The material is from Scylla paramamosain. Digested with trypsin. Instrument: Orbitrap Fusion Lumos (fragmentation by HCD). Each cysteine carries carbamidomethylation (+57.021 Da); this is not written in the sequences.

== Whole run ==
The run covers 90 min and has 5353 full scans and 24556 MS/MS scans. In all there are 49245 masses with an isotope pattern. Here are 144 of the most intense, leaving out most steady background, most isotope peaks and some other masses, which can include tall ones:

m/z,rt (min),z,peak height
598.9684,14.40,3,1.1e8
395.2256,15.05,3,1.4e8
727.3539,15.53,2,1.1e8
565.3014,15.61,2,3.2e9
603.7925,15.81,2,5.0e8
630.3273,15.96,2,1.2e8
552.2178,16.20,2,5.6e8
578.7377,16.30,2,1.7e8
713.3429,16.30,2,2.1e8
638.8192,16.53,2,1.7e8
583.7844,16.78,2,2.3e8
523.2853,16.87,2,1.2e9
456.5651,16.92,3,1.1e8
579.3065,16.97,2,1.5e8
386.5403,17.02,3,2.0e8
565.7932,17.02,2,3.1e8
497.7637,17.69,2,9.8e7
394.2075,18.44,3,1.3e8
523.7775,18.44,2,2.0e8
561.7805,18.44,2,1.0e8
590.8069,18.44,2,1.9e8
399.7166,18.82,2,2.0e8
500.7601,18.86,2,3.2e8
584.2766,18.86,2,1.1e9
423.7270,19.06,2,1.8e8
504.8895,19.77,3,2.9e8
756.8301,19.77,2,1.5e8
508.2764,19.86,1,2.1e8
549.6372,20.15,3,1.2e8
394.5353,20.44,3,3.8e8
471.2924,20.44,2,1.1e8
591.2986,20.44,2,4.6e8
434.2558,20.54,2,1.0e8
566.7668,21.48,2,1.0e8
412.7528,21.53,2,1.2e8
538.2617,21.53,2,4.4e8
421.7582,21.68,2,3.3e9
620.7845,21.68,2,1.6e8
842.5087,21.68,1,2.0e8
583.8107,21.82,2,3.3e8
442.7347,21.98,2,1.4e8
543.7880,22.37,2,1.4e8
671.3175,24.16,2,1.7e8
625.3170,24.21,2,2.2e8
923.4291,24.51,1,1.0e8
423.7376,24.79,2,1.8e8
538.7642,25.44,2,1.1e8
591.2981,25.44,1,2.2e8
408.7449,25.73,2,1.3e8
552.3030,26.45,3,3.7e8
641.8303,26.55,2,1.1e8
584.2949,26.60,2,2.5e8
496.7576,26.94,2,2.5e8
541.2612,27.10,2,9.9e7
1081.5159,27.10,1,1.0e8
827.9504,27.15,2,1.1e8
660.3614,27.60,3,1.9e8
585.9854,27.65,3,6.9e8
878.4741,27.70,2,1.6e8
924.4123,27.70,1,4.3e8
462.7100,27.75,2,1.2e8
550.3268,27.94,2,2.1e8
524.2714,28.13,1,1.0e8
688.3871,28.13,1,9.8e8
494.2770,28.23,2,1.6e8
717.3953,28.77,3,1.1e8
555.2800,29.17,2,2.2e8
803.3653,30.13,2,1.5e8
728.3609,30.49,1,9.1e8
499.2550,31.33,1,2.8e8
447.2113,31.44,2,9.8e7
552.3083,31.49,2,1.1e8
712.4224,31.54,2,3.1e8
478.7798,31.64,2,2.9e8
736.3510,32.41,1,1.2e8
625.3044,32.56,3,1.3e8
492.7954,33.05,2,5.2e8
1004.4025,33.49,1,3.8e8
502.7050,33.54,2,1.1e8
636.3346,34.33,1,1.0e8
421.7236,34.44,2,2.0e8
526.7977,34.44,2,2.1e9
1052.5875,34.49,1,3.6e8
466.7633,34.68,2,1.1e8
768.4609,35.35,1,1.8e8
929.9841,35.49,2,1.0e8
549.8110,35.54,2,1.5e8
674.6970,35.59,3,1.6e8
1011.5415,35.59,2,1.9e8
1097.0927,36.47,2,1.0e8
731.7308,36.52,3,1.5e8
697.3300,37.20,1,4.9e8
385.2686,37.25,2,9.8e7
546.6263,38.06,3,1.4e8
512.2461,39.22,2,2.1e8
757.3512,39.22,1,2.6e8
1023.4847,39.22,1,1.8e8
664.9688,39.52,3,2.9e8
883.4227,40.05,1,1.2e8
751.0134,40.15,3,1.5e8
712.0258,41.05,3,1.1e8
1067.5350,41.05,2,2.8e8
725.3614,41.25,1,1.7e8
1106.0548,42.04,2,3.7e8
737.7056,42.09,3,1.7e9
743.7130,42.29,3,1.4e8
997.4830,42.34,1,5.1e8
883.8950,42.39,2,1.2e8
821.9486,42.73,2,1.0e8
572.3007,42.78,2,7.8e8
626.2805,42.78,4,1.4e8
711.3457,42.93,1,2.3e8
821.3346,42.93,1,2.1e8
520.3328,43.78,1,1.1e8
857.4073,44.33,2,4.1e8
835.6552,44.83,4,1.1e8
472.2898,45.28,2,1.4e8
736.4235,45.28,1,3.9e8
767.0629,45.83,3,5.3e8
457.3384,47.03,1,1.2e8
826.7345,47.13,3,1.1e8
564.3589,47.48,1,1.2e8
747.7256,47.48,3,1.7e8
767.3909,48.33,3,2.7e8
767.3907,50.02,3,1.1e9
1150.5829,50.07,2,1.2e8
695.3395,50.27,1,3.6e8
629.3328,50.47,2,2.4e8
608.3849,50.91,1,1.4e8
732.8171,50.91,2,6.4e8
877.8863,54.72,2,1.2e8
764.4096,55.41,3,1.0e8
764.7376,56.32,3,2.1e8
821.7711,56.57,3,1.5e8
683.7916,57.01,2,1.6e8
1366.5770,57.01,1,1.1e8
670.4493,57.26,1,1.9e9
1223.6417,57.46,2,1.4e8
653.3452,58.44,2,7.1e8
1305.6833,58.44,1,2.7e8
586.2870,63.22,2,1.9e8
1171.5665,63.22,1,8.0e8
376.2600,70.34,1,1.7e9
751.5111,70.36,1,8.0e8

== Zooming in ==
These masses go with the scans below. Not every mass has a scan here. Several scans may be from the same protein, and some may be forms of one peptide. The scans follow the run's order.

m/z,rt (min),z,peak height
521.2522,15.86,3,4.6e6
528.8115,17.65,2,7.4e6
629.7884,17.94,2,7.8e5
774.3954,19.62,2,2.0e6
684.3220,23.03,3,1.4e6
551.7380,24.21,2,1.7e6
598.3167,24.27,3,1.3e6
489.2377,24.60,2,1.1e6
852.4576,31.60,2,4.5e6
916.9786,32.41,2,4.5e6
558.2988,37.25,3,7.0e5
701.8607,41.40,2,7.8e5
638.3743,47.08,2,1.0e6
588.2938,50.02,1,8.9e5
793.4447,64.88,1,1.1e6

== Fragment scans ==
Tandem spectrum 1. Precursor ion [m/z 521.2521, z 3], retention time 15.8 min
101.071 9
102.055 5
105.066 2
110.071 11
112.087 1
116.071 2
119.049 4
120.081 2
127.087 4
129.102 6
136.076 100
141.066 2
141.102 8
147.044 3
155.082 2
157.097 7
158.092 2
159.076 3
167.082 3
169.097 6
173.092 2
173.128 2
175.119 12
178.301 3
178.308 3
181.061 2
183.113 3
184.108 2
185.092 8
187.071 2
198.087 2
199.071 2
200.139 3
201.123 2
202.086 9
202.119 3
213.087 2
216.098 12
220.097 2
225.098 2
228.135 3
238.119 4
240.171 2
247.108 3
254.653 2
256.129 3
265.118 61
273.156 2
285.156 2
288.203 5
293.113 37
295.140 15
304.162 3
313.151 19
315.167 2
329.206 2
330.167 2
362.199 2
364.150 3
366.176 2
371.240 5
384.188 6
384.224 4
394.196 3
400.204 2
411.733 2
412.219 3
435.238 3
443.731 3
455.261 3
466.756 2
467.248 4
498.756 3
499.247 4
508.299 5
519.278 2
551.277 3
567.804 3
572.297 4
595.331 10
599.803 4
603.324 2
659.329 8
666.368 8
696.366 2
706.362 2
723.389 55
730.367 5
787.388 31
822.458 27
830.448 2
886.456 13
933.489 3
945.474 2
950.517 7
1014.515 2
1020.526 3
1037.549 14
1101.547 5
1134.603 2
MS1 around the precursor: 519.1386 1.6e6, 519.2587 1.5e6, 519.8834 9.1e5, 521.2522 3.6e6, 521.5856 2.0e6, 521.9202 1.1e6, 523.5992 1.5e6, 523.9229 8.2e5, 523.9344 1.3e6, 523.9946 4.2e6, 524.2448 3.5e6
Proposed peptide: YEAPSQVGASHM[+15.9949]LR, probability 0.99
Protein: Uncharacterized protein (O3P69_008869, A0AAW0TNY9)
Peak annotations: imm(Q) = 101.071; imm(E) = 102.055; imm(H) = 110.071; imm(R-NH3) = 112.087; int(VG-CO) = 129.102; imm(Y) = 136.076; int(AS-H2O) = 141.066; int(AP-CO) = 141.102; int(VG) = 157.097; y1-NH3 = 158.092; int(AS) = 159.076; int(PS-H2O) = 167.082; int(AP) = 169.097; y1 = 175.119; int(PS) = 185.092; int(SQ-H2O) = 198.087; int(QV-CO) = 200.139; int(SQ) = 216.098; int(SH) = 225.098; int(QV) = 228.135; int(APS-H2O) = 238.119; int(APS) = 256.129; a2 = 265.118; int(QVG) = 285.156; y2 = 288.203; b2 = 293.113; int(PSQ-H2O) = 295.140; int(PSQ) = 313.151; int(SQV) = 315.167; y5++ = 330.167; y7-CH4SO++ = 362.199; b3 = 364.150; y3-CH4SO = 371.240; int(APSQ) = 384.188; y7++ = 394.196; y11+++ = 400.204; y8-CH4SO++ = 411.733; int(PSQV) = 412.219; y3 = 435.238; y8++ = 443.731; y9-H2O++ = 498.756; y9-NH3++ = 499.247; y4-CH4SO = 508.299; y10-CH4SO++ = 519.278; y10++ = 551.277; y11-CH4SO++ = 567.804; y4 = 572.297; y5-CH4SO = 595.331; y11++ = 599.803; y5 = 659.329; y6-CH4SO = 666.368; y7-CH4SO = 723.389; y6 = 730.367; y7 = 787.388; y8-CH4SO = 822.458; y8 = 886.456; y9-CH4SO = 950.517; y9 = 1014.515; y10-CH4SO = 1037.549; y10 = 1101.547; y11-CH4SO = 1134.603

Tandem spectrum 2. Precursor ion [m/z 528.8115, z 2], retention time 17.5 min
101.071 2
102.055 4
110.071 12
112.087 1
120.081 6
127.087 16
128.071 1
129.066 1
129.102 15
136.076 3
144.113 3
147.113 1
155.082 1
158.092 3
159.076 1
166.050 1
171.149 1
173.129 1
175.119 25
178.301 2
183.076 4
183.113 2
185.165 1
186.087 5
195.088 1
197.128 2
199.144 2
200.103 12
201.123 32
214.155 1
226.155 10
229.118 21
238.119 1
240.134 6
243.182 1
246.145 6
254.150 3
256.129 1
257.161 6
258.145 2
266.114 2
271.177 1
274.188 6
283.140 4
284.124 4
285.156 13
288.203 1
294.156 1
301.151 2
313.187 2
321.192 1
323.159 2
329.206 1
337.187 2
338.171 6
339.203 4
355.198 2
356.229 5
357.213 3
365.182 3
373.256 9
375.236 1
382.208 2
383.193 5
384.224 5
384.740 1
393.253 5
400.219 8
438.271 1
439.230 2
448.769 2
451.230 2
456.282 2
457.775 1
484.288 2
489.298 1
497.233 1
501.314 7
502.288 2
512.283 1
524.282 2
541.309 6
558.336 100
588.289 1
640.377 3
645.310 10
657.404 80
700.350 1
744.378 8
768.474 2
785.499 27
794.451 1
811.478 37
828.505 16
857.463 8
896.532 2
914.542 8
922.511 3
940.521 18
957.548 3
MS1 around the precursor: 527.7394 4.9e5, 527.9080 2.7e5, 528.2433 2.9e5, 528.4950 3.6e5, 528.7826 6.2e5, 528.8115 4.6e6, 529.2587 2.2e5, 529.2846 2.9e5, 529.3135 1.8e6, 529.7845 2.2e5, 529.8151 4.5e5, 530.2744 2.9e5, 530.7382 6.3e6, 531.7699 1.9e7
Proposed peptide: [+43.0058]-VEKVGQVVR, probability 0.75 / VEK[+43.0058]VGQVVR, probability 0.10
Localization is not certain.
Protein: Rab GDP dissociation inhibitor (O3P69_000080, A0AAW0UXG0)
Peak annotations (best match): imm(Q) = 101.071; imm(E) = 102.055; imm(R-NH3) = 112.087; y1-NH3 = 158.092; int(VV-CO) = 171.149; y1 = 175.119; int(GQ) = 186.087; int(VV) = 199.144; int(EK-H2O) = 240.134; y2-NH3 = 257.161; int(EK) = 258.145; y2 = 274.188; int(VGQ) = 285.156; y6++ = 329.206; int(EKV-H2O) = 339.203; y3-NH3 = 356.229; int(EKV) = 357.213; y3 = 373.256; b3-H2O = 382.208; b3-NH3 = 383.193; int(VGQV) = 384.224; y7-NH3++ = 384.740; y7++ = 393.253; b3 = 400.219; y8-H2O++ = 448.769; y8++ = 457.775; y4-NH3 = 484.288; y4 = 501.314; y5-NH3 = 541.309; y5 = 558.336; y6-NH3 = 640.377; y6 = 657.404; y7-NH3 = 768.474; y7 = 785.499; y8-H2O = 896.532; y8 = 914.542

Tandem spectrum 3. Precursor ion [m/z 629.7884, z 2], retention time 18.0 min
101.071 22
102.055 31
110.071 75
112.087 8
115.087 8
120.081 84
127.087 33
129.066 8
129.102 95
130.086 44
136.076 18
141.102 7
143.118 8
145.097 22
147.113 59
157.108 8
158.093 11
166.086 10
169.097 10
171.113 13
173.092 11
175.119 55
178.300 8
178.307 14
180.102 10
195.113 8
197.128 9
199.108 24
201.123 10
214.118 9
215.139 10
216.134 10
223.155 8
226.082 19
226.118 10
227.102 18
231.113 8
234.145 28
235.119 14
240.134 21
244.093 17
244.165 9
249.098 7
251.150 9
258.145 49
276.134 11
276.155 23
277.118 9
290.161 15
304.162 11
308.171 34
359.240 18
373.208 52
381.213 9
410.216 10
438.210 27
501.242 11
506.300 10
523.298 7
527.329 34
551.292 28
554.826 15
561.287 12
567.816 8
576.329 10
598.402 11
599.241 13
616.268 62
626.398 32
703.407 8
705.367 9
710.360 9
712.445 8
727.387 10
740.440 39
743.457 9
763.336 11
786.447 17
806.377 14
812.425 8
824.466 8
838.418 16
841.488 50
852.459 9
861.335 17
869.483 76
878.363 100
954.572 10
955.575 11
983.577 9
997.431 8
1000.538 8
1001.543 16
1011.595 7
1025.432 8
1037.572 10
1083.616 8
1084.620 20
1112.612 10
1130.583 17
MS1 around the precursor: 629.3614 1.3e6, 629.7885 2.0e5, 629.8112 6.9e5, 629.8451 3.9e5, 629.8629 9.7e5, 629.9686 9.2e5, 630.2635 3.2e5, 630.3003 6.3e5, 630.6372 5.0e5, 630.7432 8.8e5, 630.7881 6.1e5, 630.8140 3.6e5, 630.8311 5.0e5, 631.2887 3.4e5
Proposed peptide: RGTGEDFDFSK, probability 0.99
Protein: Rab GDP dissociation inhibitor (O3P69_000080, A0AAW0UXG0)
Peak annotations: imm(E) = 102.055; imm(R-NH3) = 112.087; imm(F) = 120.081; y1-H2O = 129.102; y1-NH3 = 130.086; y1 = 147.113; y2-H2O = 216.134; y2 = 234.145; y3 = 381.213; b5 = 501.242; b6-NH3 = 599.241; b6 = 616.268; b7 = 763.336; b8-NH3 = 861.335; b8 = 878.363; a9 = 997.431; b9 = 1025.432
Likely also present: AVHPTFGQM[+15.9949]ENVSTPEK/3 at m/z 629.97, with b2 = 171.113; y2 = 276.155; b3 = 308.171; y3 = 373.208; y5 = 561.287; b7 = 710.360; b8 = 838.418

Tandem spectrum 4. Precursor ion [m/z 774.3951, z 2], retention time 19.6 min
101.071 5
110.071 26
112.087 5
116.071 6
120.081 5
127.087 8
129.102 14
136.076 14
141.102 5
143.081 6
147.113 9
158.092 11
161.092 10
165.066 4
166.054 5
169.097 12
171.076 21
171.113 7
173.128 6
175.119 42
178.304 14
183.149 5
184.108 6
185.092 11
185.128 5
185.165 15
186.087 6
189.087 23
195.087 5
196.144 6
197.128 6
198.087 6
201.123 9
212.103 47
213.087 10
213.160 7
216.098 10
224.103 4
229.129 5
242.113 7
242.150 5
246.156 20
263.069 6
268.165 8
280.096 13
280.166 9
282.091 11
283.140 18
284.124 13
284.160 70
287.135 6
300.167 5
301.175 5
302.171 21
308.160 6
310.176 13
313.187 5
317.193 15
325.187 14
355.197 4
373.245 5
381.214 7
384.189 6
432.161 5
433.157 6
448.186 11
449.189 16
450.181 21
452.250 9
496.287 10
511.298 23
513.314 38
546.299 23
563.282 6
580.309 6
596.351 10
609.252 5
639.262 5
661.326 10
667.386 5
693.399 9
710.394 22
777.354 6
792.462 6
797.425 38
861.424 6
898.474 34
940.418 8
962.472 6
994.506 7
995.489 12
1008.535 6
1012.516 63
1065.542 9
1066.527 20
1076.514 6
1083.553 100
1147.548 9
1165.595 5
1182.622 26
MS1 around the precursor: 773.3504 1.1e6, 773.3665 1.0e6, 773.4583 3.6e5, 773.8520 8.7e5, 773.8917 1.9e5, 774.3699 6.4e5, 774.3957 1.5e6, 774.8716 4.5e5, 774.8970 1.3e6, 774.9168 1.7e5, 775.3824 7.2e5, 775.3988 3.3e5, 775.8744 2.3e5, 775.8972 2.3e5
Proposed peptide: TSLVANTSNM[+15.9949]PVAAR, probability 0.99
Protein: H(+)-transporting two-sector ATPase (O3P69_014476, A0AAW0TBR7)
Peak annotations: imm(R-NH3) = 112.087; y1-NH3 = 158.092; a2 = 161.092; b2-H2O = 171.076; y1 = 175.119; b2 = 189.087; y2-NH3 = 229.129; int(VAA) = 242.150; y2 = 246.156; int(PVA) = 268.165; b3-H2O = 284.160; int(ANT) = 287.135; y3-NH3 = 300.167; b3 = 302.171; y3 = 317.193; y5-NH3 = 496.287; y5 = 513.314; y6-CH4SO = 596.351; y7-CH4SO = 710.394; y8-CH4SO = 797.425; y8 = 861.424; y9-CH4SO = 898.474; y9 = 962.472; y10-CH4SO = 1012.516; y10 = 1076.514; y11-CH4SO = 1083.553; y11 = 1147.548; y12-CH4SO = 1182.622

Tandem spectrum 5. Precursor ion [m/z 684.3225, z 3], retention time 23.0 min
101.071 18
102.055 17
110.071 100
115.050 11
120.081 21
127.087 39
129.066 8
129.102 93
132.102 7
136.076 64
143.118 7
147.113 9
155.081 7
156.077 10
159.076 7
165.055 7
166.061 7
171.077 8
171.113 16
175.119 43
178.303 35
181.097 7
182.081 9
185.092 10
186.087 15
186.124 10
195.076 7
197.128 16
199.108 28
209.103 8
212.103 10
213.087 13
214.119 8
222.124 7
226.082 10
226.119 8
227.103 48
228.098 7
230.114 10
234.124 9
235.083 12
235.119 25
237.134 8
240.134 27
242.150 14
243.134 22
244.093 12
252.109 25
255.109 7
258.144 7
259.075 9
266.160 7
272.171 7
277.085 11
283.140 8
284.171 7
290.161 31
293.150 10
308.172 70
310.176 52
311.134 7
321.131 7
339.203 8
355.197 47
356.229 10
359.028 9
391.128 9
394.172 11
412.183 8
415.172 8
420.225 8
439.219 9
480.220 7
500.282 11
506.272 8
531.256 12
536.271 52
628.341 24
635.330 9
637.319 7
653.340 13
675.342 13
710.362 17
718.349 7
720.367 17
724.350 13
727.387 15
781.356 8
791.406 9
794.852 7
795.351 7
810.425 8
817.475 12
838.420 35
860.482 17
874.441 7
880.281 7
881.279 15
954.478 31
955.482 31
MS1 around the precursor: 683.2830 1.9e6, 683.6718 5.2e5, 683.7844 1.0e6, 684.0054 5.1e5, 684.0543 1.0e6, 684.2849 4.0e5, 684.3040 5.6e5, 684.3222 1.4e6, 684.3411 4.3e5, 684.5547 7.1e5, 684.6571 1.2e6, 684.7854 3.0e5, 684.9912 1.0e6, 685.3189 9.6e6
Proposed peptide: AVHPTFGQM[+15.9949]ENVSTPEKY, probability 0.99
Protein: Heat shock protein family member (D2DSH1)
Peak annotations: imm(Q) = 101.071; imm(E) = 102.055; imm(H) = 110.071; imm(F) = 120.081; imm(Y) = 136.076; a2 = 143.118; b2 = 171.113; y1 = 182.081; b3-H2O = 290.161; y2-NH3 = 293.150; b3 = 308.172; y2 = 310.176; int(PEK) = 355.197; int(M[+15.9949]EN) = 391.128; y3 = 439.219; b5 = 506.272; int(PTFGQ) = 531.256; y4 = 536.271; b6-H2O = 635.330; y5 = 637.319; b6 = 653.340; b7 = 710.362; y6 = 724.350; a8 = 810.425; b8 = 838.420

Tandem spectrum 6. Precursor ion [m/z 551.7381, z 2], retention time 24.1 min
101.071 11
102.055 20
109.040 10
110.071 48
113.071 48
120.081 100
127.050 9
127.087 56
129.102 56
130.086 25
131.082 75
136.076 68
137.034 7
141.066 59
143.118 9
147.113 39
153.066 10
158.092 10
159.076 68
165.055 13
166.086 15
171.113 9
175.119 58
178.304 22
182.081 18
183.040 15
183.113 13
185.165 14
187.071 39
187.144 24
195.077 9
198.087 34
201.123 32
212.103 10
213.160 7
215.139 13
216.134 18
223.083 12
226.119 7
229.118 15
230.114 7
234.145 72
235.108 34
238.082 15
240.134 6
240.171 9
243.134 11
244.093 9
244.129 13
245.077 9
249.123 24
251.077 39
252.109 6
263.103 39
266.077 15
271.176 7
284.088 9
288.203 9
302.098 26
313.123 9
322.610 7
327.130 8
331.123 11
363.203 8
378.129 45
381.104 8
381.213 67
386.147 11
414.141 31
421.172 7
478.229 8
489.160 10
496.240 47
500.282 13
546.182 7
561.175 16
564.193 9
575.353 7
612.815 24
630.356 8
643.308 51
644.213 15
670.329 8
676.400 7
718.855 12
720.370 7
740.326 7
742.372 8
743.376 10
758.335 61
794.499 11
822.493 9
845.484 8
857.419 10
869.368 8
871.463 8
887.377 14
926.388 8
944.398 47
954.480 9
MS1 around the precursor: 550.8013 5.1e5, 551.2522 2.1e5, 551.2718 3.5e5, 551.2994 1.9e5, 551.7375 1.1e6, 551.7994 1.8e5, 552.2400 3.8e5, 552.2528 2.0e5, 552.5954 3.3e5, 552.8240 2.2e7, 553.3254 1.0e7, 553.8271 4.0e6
Compared with scan 3, the neutral mass is about 156.10 Da lighter. Recurring here: that scan's y1, y2 and y3.
Proposed peptide: GTGEDFDFSK, probability 0.99
Protein: Rab GDP dissociation inhibitor (O3P69_000080, A0AAW0UXG0)
Peak annotations: imm(E) = 102.055; imm(F) = 120.081; y1-H2O = 129.102; y1-NH3 = 130.086; a2 = 131.082; b2-H2O = 141.066; y1 = 147.113; b2 = 159.076; b3-H2O = 198.087; y2-H2O = 216.134; y2 = 234.145; int(GED-H2O) = 284.088; int(GED) = 302.098; b4-H2O = 327.130; y3-H2O = 363.203; int(DFD) = 378.129; y3 = 381.213; y4-H2O = 478.229; y4 = 496.240; y5 = 643.308; y6-H2O = 740.326; y6 = 758.335; y7-H2O = 869.368; y7 = 887.377; y8-H2O = 926.388; y8 = 944.398

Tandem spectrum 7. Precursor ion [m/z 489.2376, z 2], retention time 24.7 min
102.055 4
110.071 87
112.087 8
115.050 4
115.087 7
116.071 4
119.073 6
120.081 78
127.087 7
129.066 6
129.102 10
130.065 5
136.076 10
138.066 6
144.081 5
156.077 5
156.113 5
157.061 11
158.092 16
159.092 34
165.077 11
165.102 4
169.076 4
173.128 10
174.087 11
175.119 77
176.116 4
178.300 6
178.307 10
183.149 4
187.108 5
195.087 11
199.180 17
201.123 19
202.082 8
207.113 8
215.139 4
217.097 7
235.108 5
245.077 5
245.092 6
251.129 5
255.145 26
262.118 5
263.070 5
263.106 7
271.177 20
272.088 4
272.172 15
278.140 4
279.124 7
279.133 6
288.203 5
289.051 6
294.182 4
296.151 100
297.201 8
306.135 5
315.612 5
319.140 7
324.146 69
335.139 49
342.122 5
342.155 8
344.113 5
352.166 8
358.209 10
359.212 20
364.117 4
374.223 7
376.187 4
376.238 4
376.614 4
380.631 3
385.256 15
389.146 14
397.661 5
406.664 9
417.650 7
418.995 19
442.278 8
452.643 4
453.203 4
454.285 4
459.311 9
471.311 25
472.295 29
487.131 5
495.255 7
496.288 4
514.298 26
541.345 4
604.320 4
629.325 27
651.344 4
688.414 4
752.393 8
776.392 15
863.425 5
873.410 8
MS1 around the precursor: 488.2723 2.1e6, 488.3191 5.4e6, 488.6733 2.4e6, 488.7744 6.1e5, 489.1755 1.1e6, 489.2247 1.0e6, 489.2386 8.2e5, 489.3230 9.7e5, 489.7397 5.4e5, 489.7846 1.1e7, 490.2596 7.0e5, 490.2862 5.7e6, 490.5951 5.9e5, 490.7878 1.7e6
Proposed peptide: NSFDELPR, probability 0.99
Protein: Ras protein (O3P69_004298, A0AAW0UHX5)
Peak annotations: imm(E) = 102.055; imm(R-NH3) = 112.087; imm(F) = 120.081; y1-NH3 = 158.092; a2 = 174.087; y1 = 175.119; b2 = 202.082; y2-NH3 = 255.145; y2 = 272.172; y3 = 385.256; y4-H2O = 496.288; y4 = 514.298; y5 = 629.325; y6 = 776.392; y7 = 863.425

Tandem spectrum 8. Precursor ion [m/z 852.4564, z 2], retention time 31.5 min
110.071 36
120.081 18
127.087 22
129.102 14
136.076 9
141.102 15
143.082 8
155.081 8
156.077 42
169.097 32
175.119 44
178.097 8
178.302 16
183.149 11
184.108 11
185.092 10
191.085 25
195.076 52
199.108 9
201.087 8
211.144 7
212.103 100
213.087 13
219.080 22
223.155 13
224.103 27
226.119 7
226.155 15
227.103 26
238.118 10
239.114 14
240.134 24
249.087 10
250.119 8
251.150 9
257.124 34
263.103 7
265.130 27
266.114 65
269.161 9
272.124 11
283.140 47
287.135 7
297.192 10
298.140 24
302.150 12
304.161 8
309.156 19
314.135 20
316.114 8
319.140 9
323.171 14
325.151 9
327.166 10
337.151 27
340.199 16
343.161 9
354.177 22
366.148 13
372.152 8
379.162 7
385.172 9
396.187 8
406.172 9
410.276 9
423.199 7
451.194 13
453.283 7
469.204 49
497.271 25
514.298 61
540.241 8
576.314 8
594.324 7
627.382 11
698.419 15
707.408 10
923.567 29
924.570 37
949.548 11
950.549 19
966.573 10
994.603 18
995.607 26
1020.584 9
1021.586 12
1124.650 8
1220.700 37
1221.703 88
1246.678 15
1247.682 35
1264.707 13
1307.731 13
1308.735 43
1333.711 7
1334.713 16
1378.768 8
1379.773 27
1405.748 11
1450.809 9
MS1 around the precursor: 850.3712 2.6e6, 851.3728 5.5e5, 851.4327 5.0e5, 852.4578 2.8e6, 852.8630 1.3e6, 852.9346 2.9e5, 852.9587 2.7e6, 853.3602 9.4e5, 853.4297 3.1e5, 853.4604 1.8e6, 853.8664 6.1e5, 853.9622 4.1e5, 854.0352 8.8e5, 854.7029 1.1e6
Proposed peptide: no peptide assigned

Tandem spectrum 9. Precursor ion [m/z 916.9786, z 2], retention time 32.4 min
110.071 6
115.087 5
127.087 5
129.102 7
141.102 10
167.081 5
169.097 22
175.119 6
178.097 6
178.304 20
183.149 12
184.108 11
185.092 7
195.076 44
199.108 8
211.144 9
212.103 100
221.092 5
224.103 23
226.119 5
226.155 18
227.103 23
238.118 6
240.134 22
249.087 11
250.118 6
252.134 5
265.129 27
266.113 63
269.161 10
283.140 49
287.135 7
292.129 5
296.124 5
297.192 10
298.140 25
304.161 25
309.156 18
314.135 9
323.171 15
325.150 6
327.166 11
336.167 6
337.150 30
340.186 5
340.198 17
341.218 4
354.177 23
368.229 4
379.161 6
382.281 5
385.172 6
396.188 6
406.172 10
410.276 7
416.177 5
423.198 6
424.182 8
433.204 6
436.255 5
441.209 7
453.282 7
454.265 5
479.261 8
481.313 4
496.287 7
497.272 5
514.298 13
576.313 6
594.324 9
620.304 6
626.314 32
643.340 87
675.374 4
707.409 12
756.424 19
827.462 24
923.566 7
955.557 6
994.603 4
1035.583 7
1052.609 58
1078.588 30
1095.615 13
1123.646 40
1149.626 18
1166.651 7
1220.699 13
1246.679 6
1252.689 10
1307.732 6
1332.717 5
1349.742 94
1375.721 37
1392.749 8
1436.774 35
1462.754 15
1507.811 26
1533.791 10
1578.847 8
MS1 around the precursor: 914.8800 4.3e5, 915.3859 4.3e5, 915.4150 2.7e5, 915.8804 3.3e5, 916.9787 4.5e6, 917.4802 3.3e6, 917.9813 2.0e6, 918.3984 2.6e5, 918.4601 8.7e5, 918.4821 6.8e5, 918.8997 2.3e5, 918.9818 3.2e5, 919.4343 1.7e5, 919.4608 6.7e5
Proposed peptide: unassigned

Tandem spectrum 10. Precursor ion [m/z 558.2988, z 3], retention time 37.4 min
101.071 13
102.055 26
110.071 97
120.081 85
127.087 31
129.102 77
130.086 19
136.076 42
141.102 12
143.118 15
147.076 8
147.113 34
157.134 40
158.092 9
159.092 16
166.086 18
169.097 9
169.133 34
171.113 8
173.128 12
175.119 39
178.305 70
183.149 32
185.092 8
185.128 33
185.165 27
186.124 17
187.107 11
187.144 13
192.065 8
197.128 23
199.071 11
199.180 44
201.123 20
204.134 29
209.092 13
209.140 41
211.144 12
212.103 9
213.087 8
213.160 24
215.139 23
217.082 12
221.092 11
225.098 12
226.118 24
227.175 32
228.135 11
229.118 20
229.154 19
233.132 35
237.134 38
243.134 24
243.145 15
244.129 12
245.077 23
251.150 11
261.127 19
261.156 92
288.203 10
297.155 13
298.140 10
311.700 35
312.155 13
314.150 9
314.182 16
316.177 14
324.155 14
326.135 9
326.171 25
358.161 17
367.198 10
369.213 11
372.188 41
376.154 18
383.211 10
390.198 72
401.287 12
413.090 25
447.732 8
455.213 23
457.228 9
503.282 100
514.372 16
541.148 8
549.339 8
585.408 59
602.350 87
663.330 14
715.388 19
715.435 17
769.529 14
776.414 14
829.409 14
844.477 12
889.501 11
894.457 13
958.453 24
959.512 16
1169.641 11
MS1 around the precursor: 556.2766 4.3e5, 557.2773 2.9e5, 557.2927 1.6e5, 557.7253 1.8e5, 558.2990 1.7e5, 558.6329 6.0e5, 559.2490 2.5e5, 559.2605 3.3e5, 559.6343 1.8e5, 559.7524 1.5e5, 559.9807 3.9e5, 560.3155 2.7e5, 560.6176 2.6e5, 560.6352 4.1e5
Proposed peptide: M[+15.9949]LDKPIDEIVLEGGK, probability 0.99
Protein: Rab GDP dissociation inhibitor (O3P69_000080, A0AAW0UXG0)
Peak annotations: imm(E) = 102.055; y1-H2O = 129.102; y1-NH3 = 130.086; y1 = 147.113; y2-H2O = 186.124; y2-NH3 = 187.107; b2-CH4SO = 197.128; y2 = 204.134; a2 = 233.132; y3-H2O = 243.145; y3-NH3 = 244.129; b2 = 261.127; y3 = 261.156; b3-CH4SO = 312.155; int(PID) = 326.171; int(IDE) = 358.161; y4-H2O = 372.188; b3 = 376.154; y4 = 390.198; int(PIDE) = 455.213; int(DEIV) = 457.228; y5 = 503.282; y6 = 602.350; y7 = 715.435; b7 = 829.409; y8 = 844.477; b8-CH4SO = 894.457; b8 = 958.453; y9 = 959.512; y11 = 1169.641

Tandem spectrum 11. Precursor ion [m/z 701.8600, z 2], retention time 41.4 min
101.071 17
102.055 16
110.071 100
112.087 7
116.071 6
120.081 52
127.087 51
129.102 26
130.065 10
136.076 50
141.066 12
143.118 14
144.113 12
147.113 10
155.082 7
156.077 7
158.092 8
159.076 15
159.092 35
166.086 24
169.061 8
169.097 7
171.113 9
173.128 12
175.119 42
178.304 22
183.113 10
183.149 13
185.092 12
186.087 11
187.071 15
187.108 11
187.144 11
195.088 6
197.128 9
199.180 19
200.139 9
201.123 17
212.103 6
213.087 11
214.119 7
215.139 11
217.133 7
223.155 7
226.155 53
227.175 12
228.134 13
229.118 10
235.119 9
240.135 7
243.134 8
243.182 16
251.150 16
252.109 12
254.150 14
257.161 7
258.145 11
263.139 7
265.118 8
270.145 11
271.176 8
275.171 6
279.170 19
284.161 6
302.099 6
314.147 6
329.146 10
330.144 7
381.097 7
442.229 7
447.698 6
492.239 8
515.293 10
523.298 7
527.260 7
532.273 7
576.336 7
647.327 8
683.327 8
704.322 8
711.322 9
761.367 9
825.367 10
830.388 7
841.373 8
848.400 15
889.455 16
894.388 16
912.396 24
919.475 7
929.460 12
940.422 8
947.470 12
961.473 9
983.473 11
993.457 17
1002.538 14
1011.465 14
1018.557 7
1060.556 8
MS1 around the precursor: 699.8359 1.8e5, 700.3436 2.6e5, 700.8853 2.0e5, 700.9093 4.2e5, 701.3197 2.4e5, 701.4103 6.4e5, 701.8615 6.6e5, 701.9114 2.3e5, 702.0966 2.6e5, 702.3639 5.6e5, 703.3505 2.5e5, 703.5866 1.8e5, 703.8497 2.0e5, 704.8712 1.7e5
Proposed peptide: ANQM[+15.9949]LHNSVILF, probability 0.90
Protein: Sulfatase N-terminal domain-containing protein (O3P69_000844, A0AAW0USB5)
Peak annotations: imm(Q) = 101.071; imm(H) = 110.071; imm(F) = 120.081; a2 = 158.092; y1 = 166.086; b2-NH3 = 169.061; b2 = 186.087; y2 = 279.170; b3 = 314.147; b8-H2O++ = 447.698; b6-CH4SO = 647.327; a6 = 683.327; b6 = 711.322; b7-CH4SO = 761.367; b7 = 825.367; b8-CH4SO = 848.400; b8-H2O = 894.388; b8 = 912.396; b9-CH4SO = 947.470; a9 = 983.473; b9-H2O = 993.457; b9 = 1011.465; b10-CH4SO = 1060.556

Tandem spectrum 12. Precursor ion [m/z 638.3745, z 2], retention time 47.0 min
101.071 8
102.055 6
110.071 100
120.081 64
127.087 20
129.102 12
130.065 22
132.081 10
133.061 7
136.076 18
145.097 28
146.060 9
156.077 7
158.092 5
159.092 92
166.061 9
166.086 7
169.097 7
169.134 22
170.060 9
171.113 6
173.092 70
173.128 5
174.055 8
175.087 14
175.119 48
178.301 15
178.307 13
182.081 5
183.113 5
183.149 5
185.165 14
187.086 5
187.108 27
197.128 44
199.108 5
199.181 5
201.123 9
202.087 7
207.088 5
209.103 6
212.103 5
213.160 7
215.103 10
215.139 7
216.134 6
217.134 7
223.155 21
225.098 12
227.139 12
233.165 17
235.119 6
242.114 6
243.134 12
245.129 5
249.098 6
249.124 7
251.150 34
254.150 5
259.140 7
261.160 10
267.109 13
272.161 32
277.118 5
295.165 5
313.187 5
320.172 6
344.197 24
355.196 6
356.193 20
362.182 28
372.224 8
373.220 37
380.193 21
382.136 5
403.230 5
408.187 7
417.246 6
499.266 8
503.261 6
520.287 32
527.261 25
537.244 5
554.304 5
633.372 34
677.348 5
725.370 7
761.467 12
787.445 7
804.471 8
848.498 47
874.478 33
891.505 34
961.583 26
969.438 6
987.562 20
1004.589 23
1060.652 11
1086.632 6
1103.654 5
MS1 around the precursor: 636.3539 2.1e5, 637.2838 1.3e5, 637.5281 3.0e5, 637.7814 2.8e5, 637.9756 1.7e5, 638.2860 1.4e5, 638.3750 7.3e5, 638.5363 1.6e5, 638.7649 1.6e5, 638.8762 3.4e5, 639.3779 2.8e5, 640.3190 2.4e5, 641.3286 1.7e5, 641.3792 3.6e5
Proposed peptide: TAVISK[+43.0058]LFPTR, probability 0.90
Protein: Succinate dehydrogenase [ubiquinone] flavoprotein subunit, mitochondrial (O3P69_009343, A0AAW0TBB0)
Peak annotations: imm(F) = 120.081; a2 = 145.097; y1-NH3 = 158.092; b2 = 173.092; y1 = 175.119; b3-H2O = 254.150; y2-NH3 = 259.140; b3 = 272.161; b6-H2O++ = 313.187; y3-NH3 = 356.193; int(ISK[+43.0058]) = 372.224; y3 = 373.220; y4-NH3 = 503.261; y4 = 520.287; y5 = 633.372; y6-NH3 = 787.445; y6 = 804.471; y7-NH3 = 874.478; y7 = 891.505; y8-NH3 = 987.562; y8 = 1004.589; y9-NH3 = 1086.632; y9 = 1103.654

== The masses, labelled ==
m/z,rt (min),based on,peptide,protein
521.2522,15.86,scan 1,YEAPSQVGASHM[+15.9949]LR,Uncharacterized protein (A0AAW0TNY9)
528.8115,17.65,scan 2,[+43.0058]-VEKVGQVVR (site uncertain),Rab GDP dissociation inhibitor (A0AAW0UXG0)
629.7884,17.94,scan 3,RGTGEDFDFSK,Rab GDP dissociation inhibitor (A0AAW0UXG0)
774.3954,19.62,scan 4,TSLVANTSNM[+15.9949]PVAAR,H(+)-transporting two-sector ATPase (A0AAW0TBR7)
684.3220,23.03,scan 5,AVHPTFGQM[+15.9949]ENVSTPEKY,Heat shock protein family member (D2DSH1)
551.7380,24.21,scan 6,GTGEDFDFSK,Rab GDP dissociation inhibitor (A0AAW0UXG0)
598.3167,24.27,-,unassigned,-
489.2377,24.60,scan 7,NSFDELPR,Ras protein (A0AAW0UHX5)
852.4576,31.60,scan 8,unassigned,-
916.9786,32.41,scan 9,unassigned,-
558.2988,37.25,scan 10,M[+15.9949]LDKPIDEIVLEGGK,Rab GDP dissociation inhibitor (A0AAW0UXG0)
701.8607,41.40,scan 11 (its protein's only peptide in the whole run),ANQM[+15.9949]LHNSVILF,Sulfatase N-terminal domain-containing protein (A0AAW0USB5) (rests on one peptide)
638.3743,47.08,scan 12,TAVISK[+43.0058]LFPTR,"Succinate dehydrogenase [ubiquinone] flavoprotein subunit, mitochondrial (A0AAW0TBB0)"
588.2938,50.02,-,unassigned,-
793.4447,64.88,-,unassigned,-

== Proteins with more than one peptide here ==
- Scans 2, 3, 6 and 10: 4 peptides of Rab GDP dissociation inhibitor (O3P69_000080, A0AAW0UXG0). These scans cover residues 252-266, 293-301 and 425-435 of its 445 residues.